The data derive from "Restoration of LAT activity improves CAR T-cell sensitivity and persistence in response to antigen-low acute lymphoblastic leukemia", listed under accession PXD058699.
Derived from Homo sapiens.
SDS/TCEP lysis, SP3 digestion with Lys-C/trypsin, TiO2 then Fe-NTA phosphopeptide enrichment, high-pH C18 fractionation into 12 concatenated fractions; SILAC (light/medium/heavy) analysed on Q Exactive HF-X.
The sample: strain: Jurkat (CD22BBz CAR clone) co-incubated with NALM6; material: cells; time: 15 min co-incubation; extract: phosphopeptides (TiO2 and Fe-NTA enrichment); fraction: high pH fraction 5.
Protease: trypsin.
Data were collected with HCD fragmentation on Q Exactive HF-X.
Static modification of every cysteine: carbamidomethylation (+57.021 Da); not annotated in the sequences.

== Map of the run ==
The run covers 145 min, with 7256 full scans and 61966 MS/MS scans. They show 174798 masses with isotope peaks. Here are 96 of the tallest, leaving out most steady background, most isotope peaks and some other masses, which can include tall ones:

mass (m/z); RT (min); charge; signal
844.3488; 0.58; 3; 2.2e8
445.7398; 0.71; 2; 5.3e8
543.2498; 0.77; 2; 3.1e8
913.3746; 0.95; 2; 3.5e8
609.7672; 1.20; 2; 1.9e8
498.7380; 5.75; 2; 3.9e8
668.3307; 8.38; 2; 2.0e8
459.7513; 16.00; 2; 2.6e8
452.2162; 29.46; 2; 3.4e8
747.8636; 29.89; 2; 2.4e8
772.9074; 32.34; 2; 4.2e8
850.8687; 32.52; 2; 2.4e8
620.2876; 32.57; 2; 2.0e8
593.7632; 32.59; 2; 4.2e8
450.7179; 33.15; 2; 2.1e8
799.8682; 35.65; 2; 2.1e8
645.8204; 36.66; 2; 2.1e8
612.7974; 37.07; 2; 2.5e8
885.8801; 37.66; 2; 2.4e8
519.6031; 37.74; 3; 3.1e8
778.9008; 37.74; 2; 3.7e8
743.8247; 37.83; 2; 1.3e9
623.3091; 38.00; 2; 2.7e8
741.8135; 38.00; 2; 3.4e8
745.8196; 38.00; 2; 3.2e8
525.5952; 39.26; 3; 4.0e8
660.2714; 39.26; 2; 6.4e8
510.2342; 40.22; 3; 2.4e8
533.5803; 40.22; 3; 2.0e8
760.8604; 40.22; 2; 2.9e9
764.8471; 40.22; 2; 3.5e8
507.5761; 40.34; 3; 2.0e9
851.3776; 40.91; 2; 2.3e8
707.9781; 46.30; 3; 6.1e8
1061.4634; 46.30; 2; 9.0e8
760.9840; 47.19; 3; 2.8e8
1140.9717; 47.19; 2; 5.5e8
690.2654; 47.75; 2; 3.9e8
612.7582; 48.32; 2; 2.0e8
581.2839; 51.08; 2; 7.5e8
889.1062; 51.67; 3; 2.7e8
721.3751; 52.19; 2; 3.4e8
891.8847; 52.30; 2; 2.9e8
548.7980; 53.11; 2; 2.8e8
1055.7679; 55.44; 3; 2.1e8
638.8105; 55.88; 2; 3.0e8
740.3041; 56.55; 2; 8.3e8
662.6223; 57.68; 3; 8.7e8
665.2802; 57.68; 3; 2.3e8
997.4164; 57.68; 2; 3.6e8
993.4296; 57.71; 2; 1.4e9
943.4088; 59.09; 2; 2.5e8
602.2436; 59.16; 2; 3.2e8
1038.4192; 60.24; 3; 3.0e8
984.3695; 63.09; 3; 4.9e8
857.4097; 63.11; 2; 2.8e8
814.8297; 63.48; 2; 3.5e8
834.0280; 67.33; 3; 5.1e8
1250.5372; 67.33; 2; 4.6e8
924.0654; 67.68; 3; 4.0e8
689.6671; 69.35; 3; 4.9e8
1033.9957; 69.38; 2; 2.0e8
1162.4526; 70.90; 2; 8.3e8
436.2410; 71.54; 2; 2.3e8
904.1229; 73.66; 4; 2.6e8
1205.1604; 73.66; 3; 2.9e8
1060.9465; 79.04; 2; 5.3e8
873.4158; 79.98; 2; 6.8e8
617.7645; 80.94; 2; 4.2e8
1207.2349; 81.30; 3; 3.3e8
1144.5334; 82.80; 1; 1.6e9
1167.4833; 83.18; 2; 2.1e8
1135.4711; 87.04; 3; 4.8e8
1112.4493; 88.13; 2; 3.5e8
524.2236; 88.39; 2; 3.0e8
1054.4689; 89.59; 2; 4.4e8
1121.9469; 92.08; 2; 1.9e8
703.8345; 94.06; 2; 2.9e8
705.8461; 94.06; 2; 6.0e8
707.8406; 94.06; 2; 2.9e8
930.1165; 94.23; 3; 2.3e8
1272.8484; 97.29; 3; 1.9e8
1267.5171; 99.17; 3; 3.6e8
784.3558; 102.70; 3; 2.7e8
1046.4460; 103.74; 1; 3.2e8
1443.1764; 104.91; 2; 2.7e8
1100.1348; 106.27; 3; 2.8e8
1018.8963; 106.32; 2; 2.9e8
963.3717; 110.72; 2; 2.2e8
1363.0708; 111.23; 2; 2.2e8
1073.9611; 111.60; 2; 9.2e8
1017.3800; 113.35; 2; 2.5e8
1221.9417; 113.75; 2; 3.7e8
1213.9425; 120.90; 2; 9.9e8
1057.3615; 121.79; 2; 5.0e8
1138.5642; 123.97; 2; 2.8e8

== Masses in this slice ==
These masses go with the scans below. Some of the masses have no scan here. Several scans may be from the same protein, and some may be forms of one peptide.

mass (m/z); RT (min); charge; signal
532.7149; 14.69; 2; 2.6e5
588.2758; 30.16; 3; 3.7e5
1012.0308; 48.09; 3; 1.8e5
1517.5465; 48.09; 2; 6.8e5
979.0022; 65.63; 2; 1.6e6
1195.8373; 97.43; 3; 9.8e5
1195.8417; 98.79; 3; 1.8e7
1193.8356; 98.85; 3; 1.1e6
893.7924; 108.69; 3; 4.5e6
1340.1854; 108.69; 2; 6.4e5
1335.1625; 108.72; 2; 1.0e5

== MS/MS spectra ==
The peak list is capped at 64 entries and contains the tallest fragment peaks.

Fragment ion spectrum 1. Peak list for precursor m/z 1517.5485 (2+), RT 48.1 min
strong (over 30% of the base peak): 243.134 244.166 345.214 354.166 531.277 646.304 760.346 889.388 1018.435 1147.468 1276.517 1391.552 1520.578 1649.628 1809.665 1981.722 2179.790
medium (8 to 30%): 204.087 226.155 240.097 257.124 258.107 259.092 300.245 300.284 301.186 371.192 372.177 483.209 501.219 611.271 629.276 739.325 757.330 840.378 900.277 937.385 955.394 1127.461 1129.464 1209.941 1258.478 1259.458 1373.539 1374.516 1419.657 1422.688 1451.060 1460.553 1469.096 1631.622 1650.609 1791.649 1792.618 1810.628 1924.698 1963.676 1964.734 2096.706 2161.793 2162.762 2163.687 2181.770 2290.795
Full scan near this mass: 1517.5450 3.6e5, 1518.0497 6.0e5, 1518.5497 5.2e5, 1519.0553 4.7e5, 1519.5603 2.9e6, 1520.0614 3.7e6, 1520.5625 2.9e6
Candidate: EELEQQT[Phospho]DGDCEEDEEEENDGETPK, near certain
Protein: Translocation protein SEC62 (SEC62, Q99442)
Peak labels: {"y2": 244.166, "y3": 345.214, "y5": 531.277, "y6": 646.304, "y7": 760.346, "y8": 889.388, "y9": 1018.435, "y10": 1147.468, "y11": 1276.517, "y12": 1391.552, "y13": 1520.578, "y14": 1649.628, "y15": 1809.665, "y16": 1924.698, "y17": 1981.722, "b2": 259.092, "b3": 372.177, "b4": 501.219, "b5": 629.276, "b6": 757.330, "y2-H2O": 226.155, "y10-H2O": 1129.464, "y12-H2O": 1373.539, "y12-NH3": 1374.516, "y14-H2O": 1631.622, "y15-H2O": 1791.649, "y15-NH3": 1792.618, "y17-H2O": 1963.676, "y19-H3PO4": 2179.790, "b3-H2O": 354.166, "b4-H2O": 483.209, "b5-H2O": 611.271, "b6-H2O": 739.325, "b7-H3PO4": 840.378, "b8-H3PO4": 955.394, "b10-H3PO4": 1127.461, "b19-H3PO4": 2290.795, "EQ-H2O internal": 240.097, "EL internal": 243.134, "QQ internal": 257.124, "EQ internal": 258.107, "LEQ internal": 371.192}

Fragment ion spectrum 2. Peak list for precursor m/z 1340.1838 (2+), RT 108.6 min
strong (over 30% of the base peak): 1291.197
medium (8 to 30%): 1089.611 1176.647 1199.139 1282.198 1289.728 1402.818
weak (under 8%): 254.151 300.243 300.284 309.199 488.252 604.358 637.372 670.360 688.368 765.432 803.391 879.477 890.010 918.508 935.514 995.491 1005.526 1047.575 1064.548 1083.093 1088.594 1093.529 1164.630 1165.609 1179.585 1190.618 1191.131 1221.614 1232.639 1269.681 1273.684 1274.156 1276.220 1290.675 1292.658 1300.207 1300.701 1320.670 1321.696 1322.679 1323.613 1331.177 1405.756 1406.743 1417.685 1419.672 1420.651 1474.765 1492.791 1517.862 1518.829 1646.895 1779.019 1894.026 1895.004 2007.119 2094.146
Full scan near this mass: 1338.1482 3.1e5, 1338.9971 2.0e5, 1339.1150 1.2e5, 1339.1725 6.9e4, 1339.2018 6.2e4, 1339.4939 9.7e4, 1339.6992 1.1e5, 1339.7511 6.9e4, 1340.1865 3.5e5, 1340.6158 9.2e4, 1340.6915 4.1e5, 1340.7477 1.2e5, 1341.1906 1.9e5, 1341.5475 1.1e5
Candidate: ALS[Phospho]YASLDK[Label:2H(4)]EDLLSPINQNTLQR[Label:13C(6)], near certain
Protein: Rapamycin-insensitive companion of mTOR (RICTOR, Q6R327)
Peak labels: {"y2": 309.199, "y5": 637.372, "y6": 765.432, "y7": 879.477, "y9": 1089.611, "y10": 1176.647, "y11": 1289.728, "y12": 1402.818, "y13": 1517.862, "y14": 1646.895, "y15": 1779.019, "y15²⁺": 890.010, "y16": 1894.026, "y17": 2007.119, "y18": 2094.146, "y18²⁺": 1047.575, "y19²⁺": 1083.093, "y20²⁺": 1164.630, "y21-H3PO4²⁺": 1199.139, "b3-H3PO4": 254.151, "b5-H3PO4": 488.252, "b7-H3PO4": 688.368, "b8-H3PO4": 803.391, "b9-H3PO4": 935.514, "b10-H3PO4": 1064.548, "b11-H3PO4": 1179.585, "b12-H3PO4": 1292.658, "b13-H3PO4": 1405.756, "b14-H3PO4": 1492.791, "parent-H3PO4²⁺": 1291.197, "parent-H2O²⁺": 1331.177}

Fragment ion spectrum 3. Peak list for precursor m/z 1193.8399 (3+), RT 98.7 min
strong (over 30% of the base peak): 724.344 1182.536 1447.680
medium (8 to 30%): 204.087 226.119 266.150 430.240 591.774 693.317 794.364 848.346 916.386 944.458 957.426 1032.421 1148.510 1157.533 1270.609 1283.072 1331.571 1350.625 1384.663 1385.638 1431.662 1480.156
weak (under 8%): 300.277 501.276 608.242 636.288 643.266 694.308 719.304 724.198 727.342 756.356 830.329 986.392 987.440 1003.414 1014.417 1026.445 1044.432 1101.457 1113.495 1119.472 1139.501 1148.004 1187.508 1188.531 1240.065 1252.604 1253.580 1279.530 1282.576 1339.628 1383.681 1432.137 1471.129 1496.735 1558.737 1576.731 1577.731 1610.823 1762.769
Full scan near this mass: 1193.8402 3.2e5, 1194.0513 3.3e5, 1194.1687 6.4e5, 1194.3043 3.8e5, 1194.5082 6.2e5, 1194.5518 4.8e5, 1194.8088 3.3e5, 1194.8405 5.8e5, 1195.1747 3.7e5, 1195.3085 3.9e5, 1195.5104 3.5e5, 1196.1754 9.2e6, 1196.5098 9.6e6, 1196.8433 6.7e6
Candidate: QASTGSELCS[Phospho]PSPGSGSFGEEPPAPQYTGPFCGR, long shot; else QASTGS[Phospho]ELCSPSPGSGSFGEEPPAPQYTGPFCGR, long shot; else QAS[Phospho]TGSELCSPSPGSGSFGEEPPAPQYTGPFCGR, long shot; else QASTGSELCSPS[Phospho]PGSGSFGEEPPAPQYTGPFCGR, long shot
Protein: SAM and SH3 domain-containing protein 3 (SASH3, O75995), if the peptide is right
Peak labels (first sequence): {"y5": 636.288, "y6": 693.317, "y7": 794.364, "y8": 957.426, "y10": 1182.536, "y10²⁺": 591.774, "y11": 1253.580, "y12": 1350.625, "y13": 1447.680, "y13²⁺": 724.344, "y14": 1576.731, "y16": 1762.769, "y22²⁺": 1148.004, "y24²⁺": 1240.065, "y14-H2O": 1558.737, "y22-NH3²⁺": 1139.501, "b7-H2O": 643.266, "b8-H2O": 756.356, "b9-H2O": 916.386, "b10-H3PO4": 1003.414, "b12-H3PO4": 1187.508, "PQ internal": 226.119, "PPA internal": 266.150, "y22²⁺+i": 1148.510, "y14+i": 1577.731}

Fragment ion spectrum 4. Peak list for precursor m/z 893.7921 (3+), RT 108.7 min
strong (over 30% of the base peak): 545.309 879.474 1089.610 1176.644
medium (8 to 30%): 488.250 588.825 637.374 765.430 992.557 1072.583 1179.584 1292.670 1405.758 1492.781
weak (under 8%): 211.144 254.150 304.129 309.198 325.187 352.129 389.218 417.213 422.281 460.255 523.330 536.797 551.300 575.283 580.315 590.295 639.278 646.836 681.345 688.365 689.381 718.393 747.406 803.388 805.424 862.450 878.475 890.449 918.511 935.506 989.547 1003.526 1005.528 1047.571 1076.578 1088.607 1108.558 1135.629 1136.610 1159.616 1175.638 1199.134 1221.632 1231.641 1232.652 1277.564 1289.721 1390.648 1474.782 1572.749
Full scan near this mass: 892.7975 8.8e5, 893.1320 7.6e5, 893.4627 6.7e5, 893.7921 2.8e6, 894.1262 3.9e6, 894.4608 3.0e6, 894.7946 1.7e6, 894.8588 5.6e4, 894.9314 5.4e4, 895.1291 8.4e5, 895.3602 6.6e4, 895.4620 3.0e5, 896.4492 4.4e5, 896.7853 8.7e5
Same neutral mass as scan 2, in a different charge state and at about the same time. Shared peaks include scan 2's y2, y5, y6, y7, y9, y10, y11 and y18²⁺.
Candidate: ALS[Phospho]YASLDK[Label:2H(4)]EDLLSPINQNTLQR[Label:13C(6)], near certain
Protein: Rapamycin-insensitive companion of mTOR (RICTOR, Q6R327)
Peak labels: {"y2": 309.198, "y3": 422.281, "y4": 523.330, "y5": 637.374, "y6": 765.430, "y7": 879.474, "y8": 992.557, "y9": 1089.610, "y9²⁺": 545.309, "y10": 1176.644, "y10²⁺": 588.825, "y11": 1289.721, "y18²⁺": 1047.571, "b3": 352.129, "b11": 1277.564, "b11²⁺": 639.278, "b12": 1390.648, "y7-NH3": 862.450, "y9-NH3": 1072.583, "y9-NH3²⁺": 536.797, "y10-NH3": 1159.616, "y10-NH3²⁺": 580.315, "y21-H3PO4²⁺": 1199.134, "b3-H3PO4": 254.150, "b4-H3PO4": 417.213, "b5-H3PO4": 488.250, "b6-H3PO4": 575.283, "b7-H3PO4": 688.365, "b8-H3PO4": 803.388, "b9-H3PO4": 935.506, "b11-H3PO4": 1179.584, "b11-H3PO4²⁺": 590.295, "b12-H3PO4": 1292.670, "b12-H3PO4²⁺": 646.836, "b13-H3PO4": 1405.758, "b14-H3PO4": 1492.781, "b14-H2O": 1572.749, "PI internal": 211.144, "PIN internal": 325.187}

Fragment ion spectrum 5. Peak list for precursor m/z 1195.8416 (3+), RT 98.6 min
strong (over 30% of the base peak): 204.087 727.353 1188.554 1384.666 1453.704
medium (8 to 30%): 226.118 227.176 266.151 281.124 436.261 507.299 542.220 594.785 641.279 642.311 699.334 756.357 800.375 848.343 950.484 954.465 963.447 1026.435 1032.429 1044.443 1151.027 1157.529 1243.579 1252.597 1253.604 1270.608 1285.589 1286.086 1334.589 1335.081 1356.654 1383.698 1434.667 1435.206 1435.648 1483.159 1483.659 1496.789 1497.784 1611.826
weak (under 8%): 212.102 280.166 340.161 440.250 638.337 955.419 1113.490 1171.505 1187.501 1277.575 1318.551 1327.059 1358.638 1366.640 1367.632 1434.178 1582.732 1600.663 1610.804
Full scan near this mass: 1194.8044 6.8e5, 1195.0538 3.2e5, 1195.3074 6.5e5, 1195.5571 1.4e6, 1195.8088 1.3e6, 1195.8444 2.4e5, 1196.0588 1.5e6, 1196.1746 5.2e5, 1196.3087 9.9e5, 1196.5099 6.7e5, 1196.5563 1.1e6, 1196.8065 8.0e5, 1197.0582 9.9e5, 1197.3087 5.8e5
Candidate: QASTGSELCS[Phospho]PSPGSGSFGEEPPAPQYTGPFCGR[Label:13C(6)], toss-up; else QASTGSELCSPS[Phospho]PGSGSFGEEPPAPQYTGPFCGR[Label:13C(6)], long shot; else QAS[Phospho]TGSELCSPSPGSGSFGEEPPAPQYTGPFCGR[Label:13C(6)], long shot; else QASTGS[Phospho]ELCSPSPGSGSFGEEPPAPQYTGPFCGR[Label:13C(6)], long shot
Protein: SAM and SH3 domain-containing protein 3 (SASH3, O75995), if the peptide is right
Peak labels (first sequence): {"y5": 642.311, "y6": 699.334, "y7": 800.375, "y8": 963.447, "y10": 1188.554, "y10²⁺": 594.785, "y12": 1356.654, "y13": 1453.704, "y13²⁺": 727.353, "y14": 1582.732, "y22²⁺": 1151.027, "y25-H3PO4²⁺": 1277.575, "b8-H2O": 756.357, "b12-H3PO4": 1187.501, "PPA internal": 266.151}

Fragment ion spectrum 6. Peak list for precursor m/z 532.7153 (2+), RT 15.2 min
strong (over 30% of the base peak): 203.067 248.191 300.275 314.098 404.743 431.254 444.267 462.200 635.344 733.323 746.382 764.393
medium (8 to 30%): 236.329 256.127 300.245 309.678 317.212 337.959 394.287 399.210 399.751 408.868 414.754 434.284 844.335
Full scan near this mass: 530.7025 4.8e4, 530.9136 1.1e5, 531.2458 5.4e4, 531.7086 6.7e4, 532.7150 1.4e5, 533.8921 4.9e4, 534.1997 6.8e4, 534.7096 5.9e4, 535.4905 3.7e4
Candidate: DSEGFNS[Phospho]PK[Label:2H(4)], near certain
Protein: Centriolar coiled-coil protein of 110 kDa (CCP110, O43303)
Peak labels: {"y2": 248.191, "y6": 733.323, "b2": 203.067, "y3-H3PO4": 317.212, "y4-H3PO4": 431.254, "y6-H3PO4": 635.344, "y7-H3PO4": 764.393, "b3-H2O": 314.098}

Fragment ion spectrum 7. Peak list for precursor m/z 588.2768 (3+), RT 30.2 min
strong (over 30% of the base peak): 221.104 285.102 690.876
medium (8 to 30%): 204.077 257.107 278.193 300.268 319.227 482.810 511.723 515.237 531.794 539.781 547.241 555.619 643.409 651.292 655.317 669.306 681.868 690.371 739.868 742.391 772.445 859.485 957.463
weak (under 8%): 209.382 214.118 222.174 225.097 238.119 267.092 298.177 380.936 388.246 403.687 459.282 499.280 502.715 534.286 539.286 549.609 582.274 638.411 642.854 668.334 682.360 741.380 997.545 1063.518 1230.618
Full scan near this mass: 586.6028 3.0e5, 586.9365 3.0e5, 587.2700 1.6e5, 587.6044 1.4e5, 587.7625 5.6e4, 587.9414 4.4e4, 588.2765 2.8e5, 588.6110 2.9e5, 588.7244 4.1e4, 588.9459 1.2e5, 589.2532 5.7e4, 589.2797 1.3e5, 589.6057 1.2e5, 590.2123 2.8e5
Candidate: M[Oxidation]HPSLSHSEALAS[Phospho]PAK[Label:2H(4)], near certain
Protein: Rapamycin-insensitive companion of mTOR (RICTOR, Q6R327)
Peak labels: {"y2": 222.174, "y3": 319.227, "y7": 741.380, "y9": 957.463, "y14²⁺": 739.868, "b2": 285.102, "b5": 582.274, "b6": 669.306, "b7²⁺": 403.687, "b9²⁺": 511.723, "b10²⁺": 547.241, "y4-H3PO4": 388.246, "y5-H3PO4": 459.282, "y7-H3PO4": 643.409, "y8-H3PO4": 772.445, "y9-H3PO4": 859.485, "y14-H3PO4²⁺": 690.876, "b2-CH4SO": 221.104, "b2-H2O": 267.092, "b6-H2O": 651.292, "b9-H2O²⁺": 502.715, "a2": 257.107, "parent-H3PO4³⁺": 555.619, "SH internal": 225.097, "PSL internal": 298.177}

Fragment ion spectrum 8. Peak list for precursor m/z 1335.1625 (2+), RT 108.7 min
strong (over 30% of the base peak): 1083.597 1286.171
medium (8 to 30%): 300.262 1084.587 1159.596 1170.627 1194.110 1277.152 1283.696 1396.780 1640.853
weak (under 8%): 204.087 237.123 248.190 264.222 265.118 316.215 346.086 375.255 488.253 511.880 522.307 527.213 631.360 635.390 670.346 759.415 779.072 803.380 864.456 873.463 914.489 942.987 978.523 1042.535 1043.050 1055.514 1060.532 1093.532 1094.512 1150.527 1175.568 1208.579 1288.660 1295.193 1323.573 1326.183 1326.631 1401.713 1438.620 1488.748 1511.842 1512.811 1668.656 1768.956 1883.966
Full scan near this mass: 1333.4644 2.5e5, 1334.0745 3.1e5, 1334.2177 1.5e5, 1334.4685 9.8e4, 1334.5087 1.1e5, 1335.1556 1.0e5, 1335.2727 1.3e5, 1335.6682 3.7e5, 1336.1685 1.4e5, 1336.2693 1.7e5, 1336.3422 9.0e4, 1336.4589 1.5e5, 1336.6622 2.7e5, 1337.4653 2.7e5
Against scan 2, the neutral mass is about 10.04 Da lighter. Moved by the same mass, divided by the ion's charge: scan 2's y15 to 1768.956, y16 to 1883.966, y18²⁺ to 1042.535, y20²⁺ to 1159.596.
Candidate: ALS[Phospho]YASLDKEDLLSPINQNTLQR, very likely
Protein: Rapamycin-insensitive companion of mTOR (RICTOR, Q6R327)
Peak labels: {"y5": 631.360, "y6": 759.415, "y7": 873.463, "y9": 1083.597, "y10": 1170.627, "y11": 1283.696, "y12": 1396.780, "y13": 1511.842, "y14": 1640.853, "y15": 1768.956, "y16": 1883.966, "y18²⁺": 1042.535, "y20²⁺": 1159.596, "y21-H3PO4²⁺": 1194.110, "b5-H3PO4": 488.253, "b8-H3PO4": 803.380, "b10-H3PO4": 1060.532, "b11-H3PO4": 1175.568, "b12-H3PO4": 1288.660, "b13-H3PO4": 1401.713, "b14-H3PO4": 1488.748, "parent-H3PO4²⁺": 1286.171, "parent-H2O²⁺": 1326.183, "parent-NH3²⁺": 1326.631}

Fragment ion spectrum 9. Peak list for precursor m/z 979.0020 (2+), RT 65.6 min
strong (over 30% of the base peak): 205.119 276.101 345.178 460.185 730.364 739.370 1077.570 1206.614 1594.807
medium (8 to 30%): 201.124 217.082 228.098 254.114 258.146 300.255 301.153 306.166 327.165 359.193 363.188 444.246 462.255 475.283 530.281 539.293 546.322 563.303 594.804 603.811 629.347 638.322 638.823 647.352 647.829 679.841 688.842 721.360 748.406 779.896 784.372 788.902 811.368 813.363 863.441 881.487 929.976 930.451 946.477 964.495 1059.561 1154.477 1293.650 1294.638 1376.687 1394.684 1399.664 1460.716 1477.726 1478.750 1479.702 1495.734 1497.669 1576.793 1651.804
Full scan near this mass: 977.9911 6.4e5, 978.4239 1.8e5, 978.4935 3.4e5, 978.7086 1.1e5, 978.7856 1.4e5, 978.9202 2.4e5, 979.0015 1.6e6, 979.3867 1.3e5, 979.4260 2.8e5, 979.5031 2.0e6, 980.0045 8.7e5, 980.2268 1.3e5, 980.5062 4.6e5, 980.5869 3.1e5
Candidate: K[Label:2H(4)]ENVATTDTLESTTVGTSV, near certain
Protein: Lysine--tRNA ligase (KARS1, Q15046)
Peak labels: {"y2": 205.119, "y3": 306.166, "y4": 363.188, "y5": 462.255, "y6": 563.303, "b4": 475.283, "b5": 546.322, "b7": 748.406, "b8": 863.441, "b9": 964.495, "b10": 1077.570, "b10²⁺": 539.293, "b11": 1206.614, "b11²⁺": 603.811, "b12": 1293.650, "b13": 1394.684, "b14": 1495.734, "b15": 1594.807, "y4-H2O": 345.178, "y5-H2O": 444.246, "b3-NH3": 359.193, "b6-H2O": 629.347, "b9-H2O": 946.477, "b10-H2O": 1059.561, "b10-H2O²⁺": 530.281, "b11-H2O²⁺": 594.804, "b12-H2O²⁺": 638.322, "b12-NH3²⁺": 638.823, "b13-H2O": 1376.687, "b13-H2O²⁺": 688.842, "b14-H2O": 1477.726, "b14-H2O²⁺": 739.370, "b15-H2O": 1576.793, "b15-H2O²⁺": 788.902, "TV internal": 201.124, "TD internal": 217.082, "TVG internal": 258.146}

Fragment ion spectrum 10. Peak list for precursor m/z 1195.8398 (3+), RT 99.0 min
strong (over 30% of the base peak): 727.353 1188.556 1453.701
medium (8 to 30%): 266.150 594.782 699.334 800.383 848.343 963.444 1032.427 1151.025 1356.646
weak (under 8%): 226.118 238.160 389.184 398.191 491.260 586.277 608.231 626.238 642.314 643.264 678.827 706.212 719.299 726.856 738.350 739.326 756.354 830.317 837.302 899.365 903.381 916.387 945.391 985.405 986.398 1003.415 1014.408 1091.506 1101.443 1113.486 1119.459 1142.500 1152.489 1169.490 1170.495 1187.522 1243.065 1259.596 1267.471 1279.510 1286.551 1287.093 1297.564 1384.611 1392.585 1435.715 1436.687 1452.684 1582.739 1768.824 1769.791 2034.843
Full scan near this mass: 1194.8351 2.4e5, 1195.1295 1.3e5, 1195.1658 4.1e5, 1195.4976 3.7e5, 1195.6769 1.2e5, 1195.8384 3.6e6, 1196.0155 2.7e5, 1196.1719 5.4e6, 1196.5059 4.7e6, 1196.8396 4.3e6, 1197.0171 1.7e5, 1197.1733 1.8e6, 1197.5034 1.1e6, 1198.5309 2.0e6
Candidate: QAS[Phospho]TGSELCSPSPGSGSFGEEPPAPQYTGPFCGR[Label:13C(6)], toss-up; else QASTGS[Phospho]ELCSPSPGSGSFGEEPPAPQYTGPFCGR[Label:13C(6)], long shot; else QAST[Phospho]GSELCSPSPGSGSFGEEPPAPQYTGPFCGR[Label:13C(6)], long shot
Protein: SAM and SH3 domain-containing protein 3 (SASH3, O75995)
Peak labels (first sequence): {"y2": 238.160, "y3": 398.191, "y5": 642.314, "y6": 699.334, "y7": 800.383, "y8": 963.444, "y9": 1091.506, "y10": 1188.556, "y10²⁺": 594.782, "y11": 1259.596, "y12": 1356.646, "y12²⁺": 678.827, "y13": 1453.701, "y13²⁺": 727.353, "y14": 1582.739, "y22²⁺": 1151.025, "y24²⁺": 1243.065, "y22-NH3²⁺": 1142.500, "b7-H3PO4": 643.264, "b8-H3PO4": 756.354, "b8-NH3": 837.302, "b9-H3PO4": 916.387, "b10-H3PO4": 1003.415, "b12-H2O": 1267.471, "b21-H3PO4": 2034.843, "PQ internal": 226.118, "PPA internal": 266.150, "PQY internal": 389.184, "PPAPQ internal": 491.260}

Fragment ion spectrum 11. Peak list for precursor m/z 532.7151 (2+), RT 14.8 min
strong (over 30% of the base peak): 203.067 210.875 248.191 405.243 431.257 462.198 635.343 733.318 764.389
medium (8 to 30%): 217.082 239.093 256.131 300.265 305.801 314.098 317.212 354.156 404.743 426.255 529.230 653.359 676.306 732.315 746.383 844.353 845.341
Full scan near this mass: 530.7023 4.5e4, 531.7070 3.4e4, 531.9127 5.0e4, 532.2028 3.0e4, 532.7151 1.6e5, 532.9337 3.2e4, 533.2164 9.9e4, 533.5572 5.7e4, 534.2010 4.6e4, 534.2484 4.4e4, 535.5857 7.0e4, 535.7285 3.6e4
The same precursor as scan 6 and at about the same time. Shared peaks include that scan's b2, y2 and y6.
Candidate: DSEGFNS[Phospho]PK[Label:2H(4)], near certain
Protein: Centriolar coiled-coil protein of 110 kDa (CCP110, O43303)
Peak labels: {"y2": 248.191, "y4": 529.230, "y5": 676.306, "y6": 733.318, "b2": 203.067, "y3-H3PO4": 317.212, "y4-H3PO4": 431.257, "y6-H3PO4": 635.343, "y7-H3PO4": 764.389, "y7-H2O": 844.353, "y7-NH3": 845.341, "b3-H2O": 314.098, "SE internal": 217.082}

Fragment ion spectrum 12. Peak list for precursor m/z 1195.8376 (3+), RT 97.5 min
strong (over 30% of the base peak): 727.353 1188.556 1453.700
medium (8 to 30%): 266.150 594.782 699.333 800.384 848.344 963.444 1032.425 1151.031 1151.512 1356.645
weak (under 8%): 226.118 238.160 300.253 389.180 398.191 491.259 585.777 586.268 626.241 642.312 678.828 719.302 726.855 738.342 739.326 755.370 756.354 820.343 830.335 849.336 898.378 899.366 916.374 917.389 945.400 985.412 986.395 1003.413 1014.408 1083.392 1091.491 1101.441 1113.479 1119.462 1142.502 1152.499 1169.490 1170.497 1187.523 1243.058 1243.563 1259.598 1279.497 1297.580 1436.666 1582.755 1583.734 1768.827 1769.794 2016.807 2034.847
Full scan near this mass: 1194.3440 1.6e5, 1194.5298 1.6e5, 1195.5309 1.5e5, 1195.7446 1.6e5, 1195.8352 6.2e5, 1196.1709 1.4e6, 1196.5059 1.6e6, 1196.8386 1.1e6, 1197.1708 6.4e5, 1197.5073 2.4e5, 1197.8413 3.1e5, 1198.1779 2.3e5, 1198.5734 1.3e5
Candidate: QASTGS[Phospho]ELCSPSPGSGSFGEEPPAPQYTGPFCGR[Label:13C(6)], long shot; else QAS[Phospho]TGSELCSPSPGSGSFGEEPPAPQYTGPFCGR[Label:13C(6)], long shot; else QAST[Phospho]GSELCSPSPGSGSFGEEPPAPQYTGPFCGR[Label:13C(6)], long shot; else QASTGSELCS[Phospho]PSPGSGSFGEEPPAPQYTGPFCGR[Label:13C(6)], long shot
Protein: SAM and SH3 domain-containing protein 3 (SASH3, O75995)
Peak labels (first sequence): {"y2": 238.160, "y3": 398.191, "y5": 642.312, "y6": 699.333, "y7": 800.384, "y8": 963.444, "y9": 1091.491, "y10": 1188.556, "y10²⁺": 594.782, "y11": 1259.598, "y12": 1356.645, "y12²⁺": 678.828, "y13": 1453.700, "y13²⁺": 727.353, "y14": 1582.755, "y22²⁺": 1151.031, "y24²⁺": 1243.058, "y10-H2O²⁺": 585.777, "y10-NH3²⁺": 586.268, "y13-NH3": 1436.666, "y22-NH3²⁺": 1142.502, "b8-H3PO4": 756.354, "b9-H3PO4": 916.374, "b10-H3PO4": 1003.413, "b10-H2O": 1083.392, "b21-H3PO4": 2034.847, "PQ internal": 226.118, "PPA internal": 266.150, "PQY internal": 389.180, "PPAPQ internal": 491.259, "y24²⁺+i": 1243.563}

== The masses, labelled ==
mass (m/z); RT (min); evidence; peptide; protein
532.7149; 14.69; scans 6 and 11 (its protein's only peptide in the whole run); DSEGFNS[Phospho]PK[Label:2H(4)]; CCP110 (rests on one peptide)
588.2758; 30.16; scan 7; M[Oxidation]HPSLSHSEALAS[Phospho]PAK[Label:2H(4)]; RICTOR
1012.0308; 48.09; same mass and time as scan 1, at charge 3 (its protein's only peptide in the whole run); EELEQQT[Phospho]DGDCEEDEEEENDGETPK; SEC62 (rests on one peptide)
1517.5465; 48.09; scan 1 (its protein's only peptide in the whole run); EELEQQT[Phospho]DGDCEEDEEEENDGETPK; SEC62 (rests on one peptide)
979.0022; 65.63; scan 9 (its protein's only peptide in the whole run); K[Label:2H(4)]ENVATTDTLESTTVGTSV; KARS1 (rests on one peptide)
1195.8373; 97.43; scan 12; QASTGS[Phospho]ELCSPSPGSGSFGEEPPAPQYTGPFCGR[Label:13C(6)] (site uncertain); SASH3
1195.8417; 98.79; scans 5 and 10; QAS[Phospho]TGSELCSPSPGSGSFGEEPPAPQYTGPFCGR[Label:13C(6)] (site uncertain); SASH3
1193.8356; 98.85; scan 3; QASTGSELCS[Phospho]PSPGSGSFGEEPPAPQYTGPFCGR (only a guess); SASH3, if the peptide is right
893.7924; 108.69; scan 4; ALS[Phospho]YASLDK[Label:2H(4)]EDLLSPINQNTLQR[Label:13C(6)]; RICTOR
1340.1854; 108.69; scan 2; ALS[Phospho]YASLDK[Label:2H(4)]EDLLSPINQNTLQR[Label:13C(6)]; RICTOR
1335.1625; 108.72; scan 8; ALS[Phospho]YASLDKEDLLSPINQNTLQR; RICTOR

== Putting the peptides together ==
- Scans 2, 4, 7 and 8: 2 peptides of Rapamycin-insensitive companion of mTOR (RICTOR, Q6R327). These scans cover residues 1341-1356 and 1383-1405 of its 1708 residues.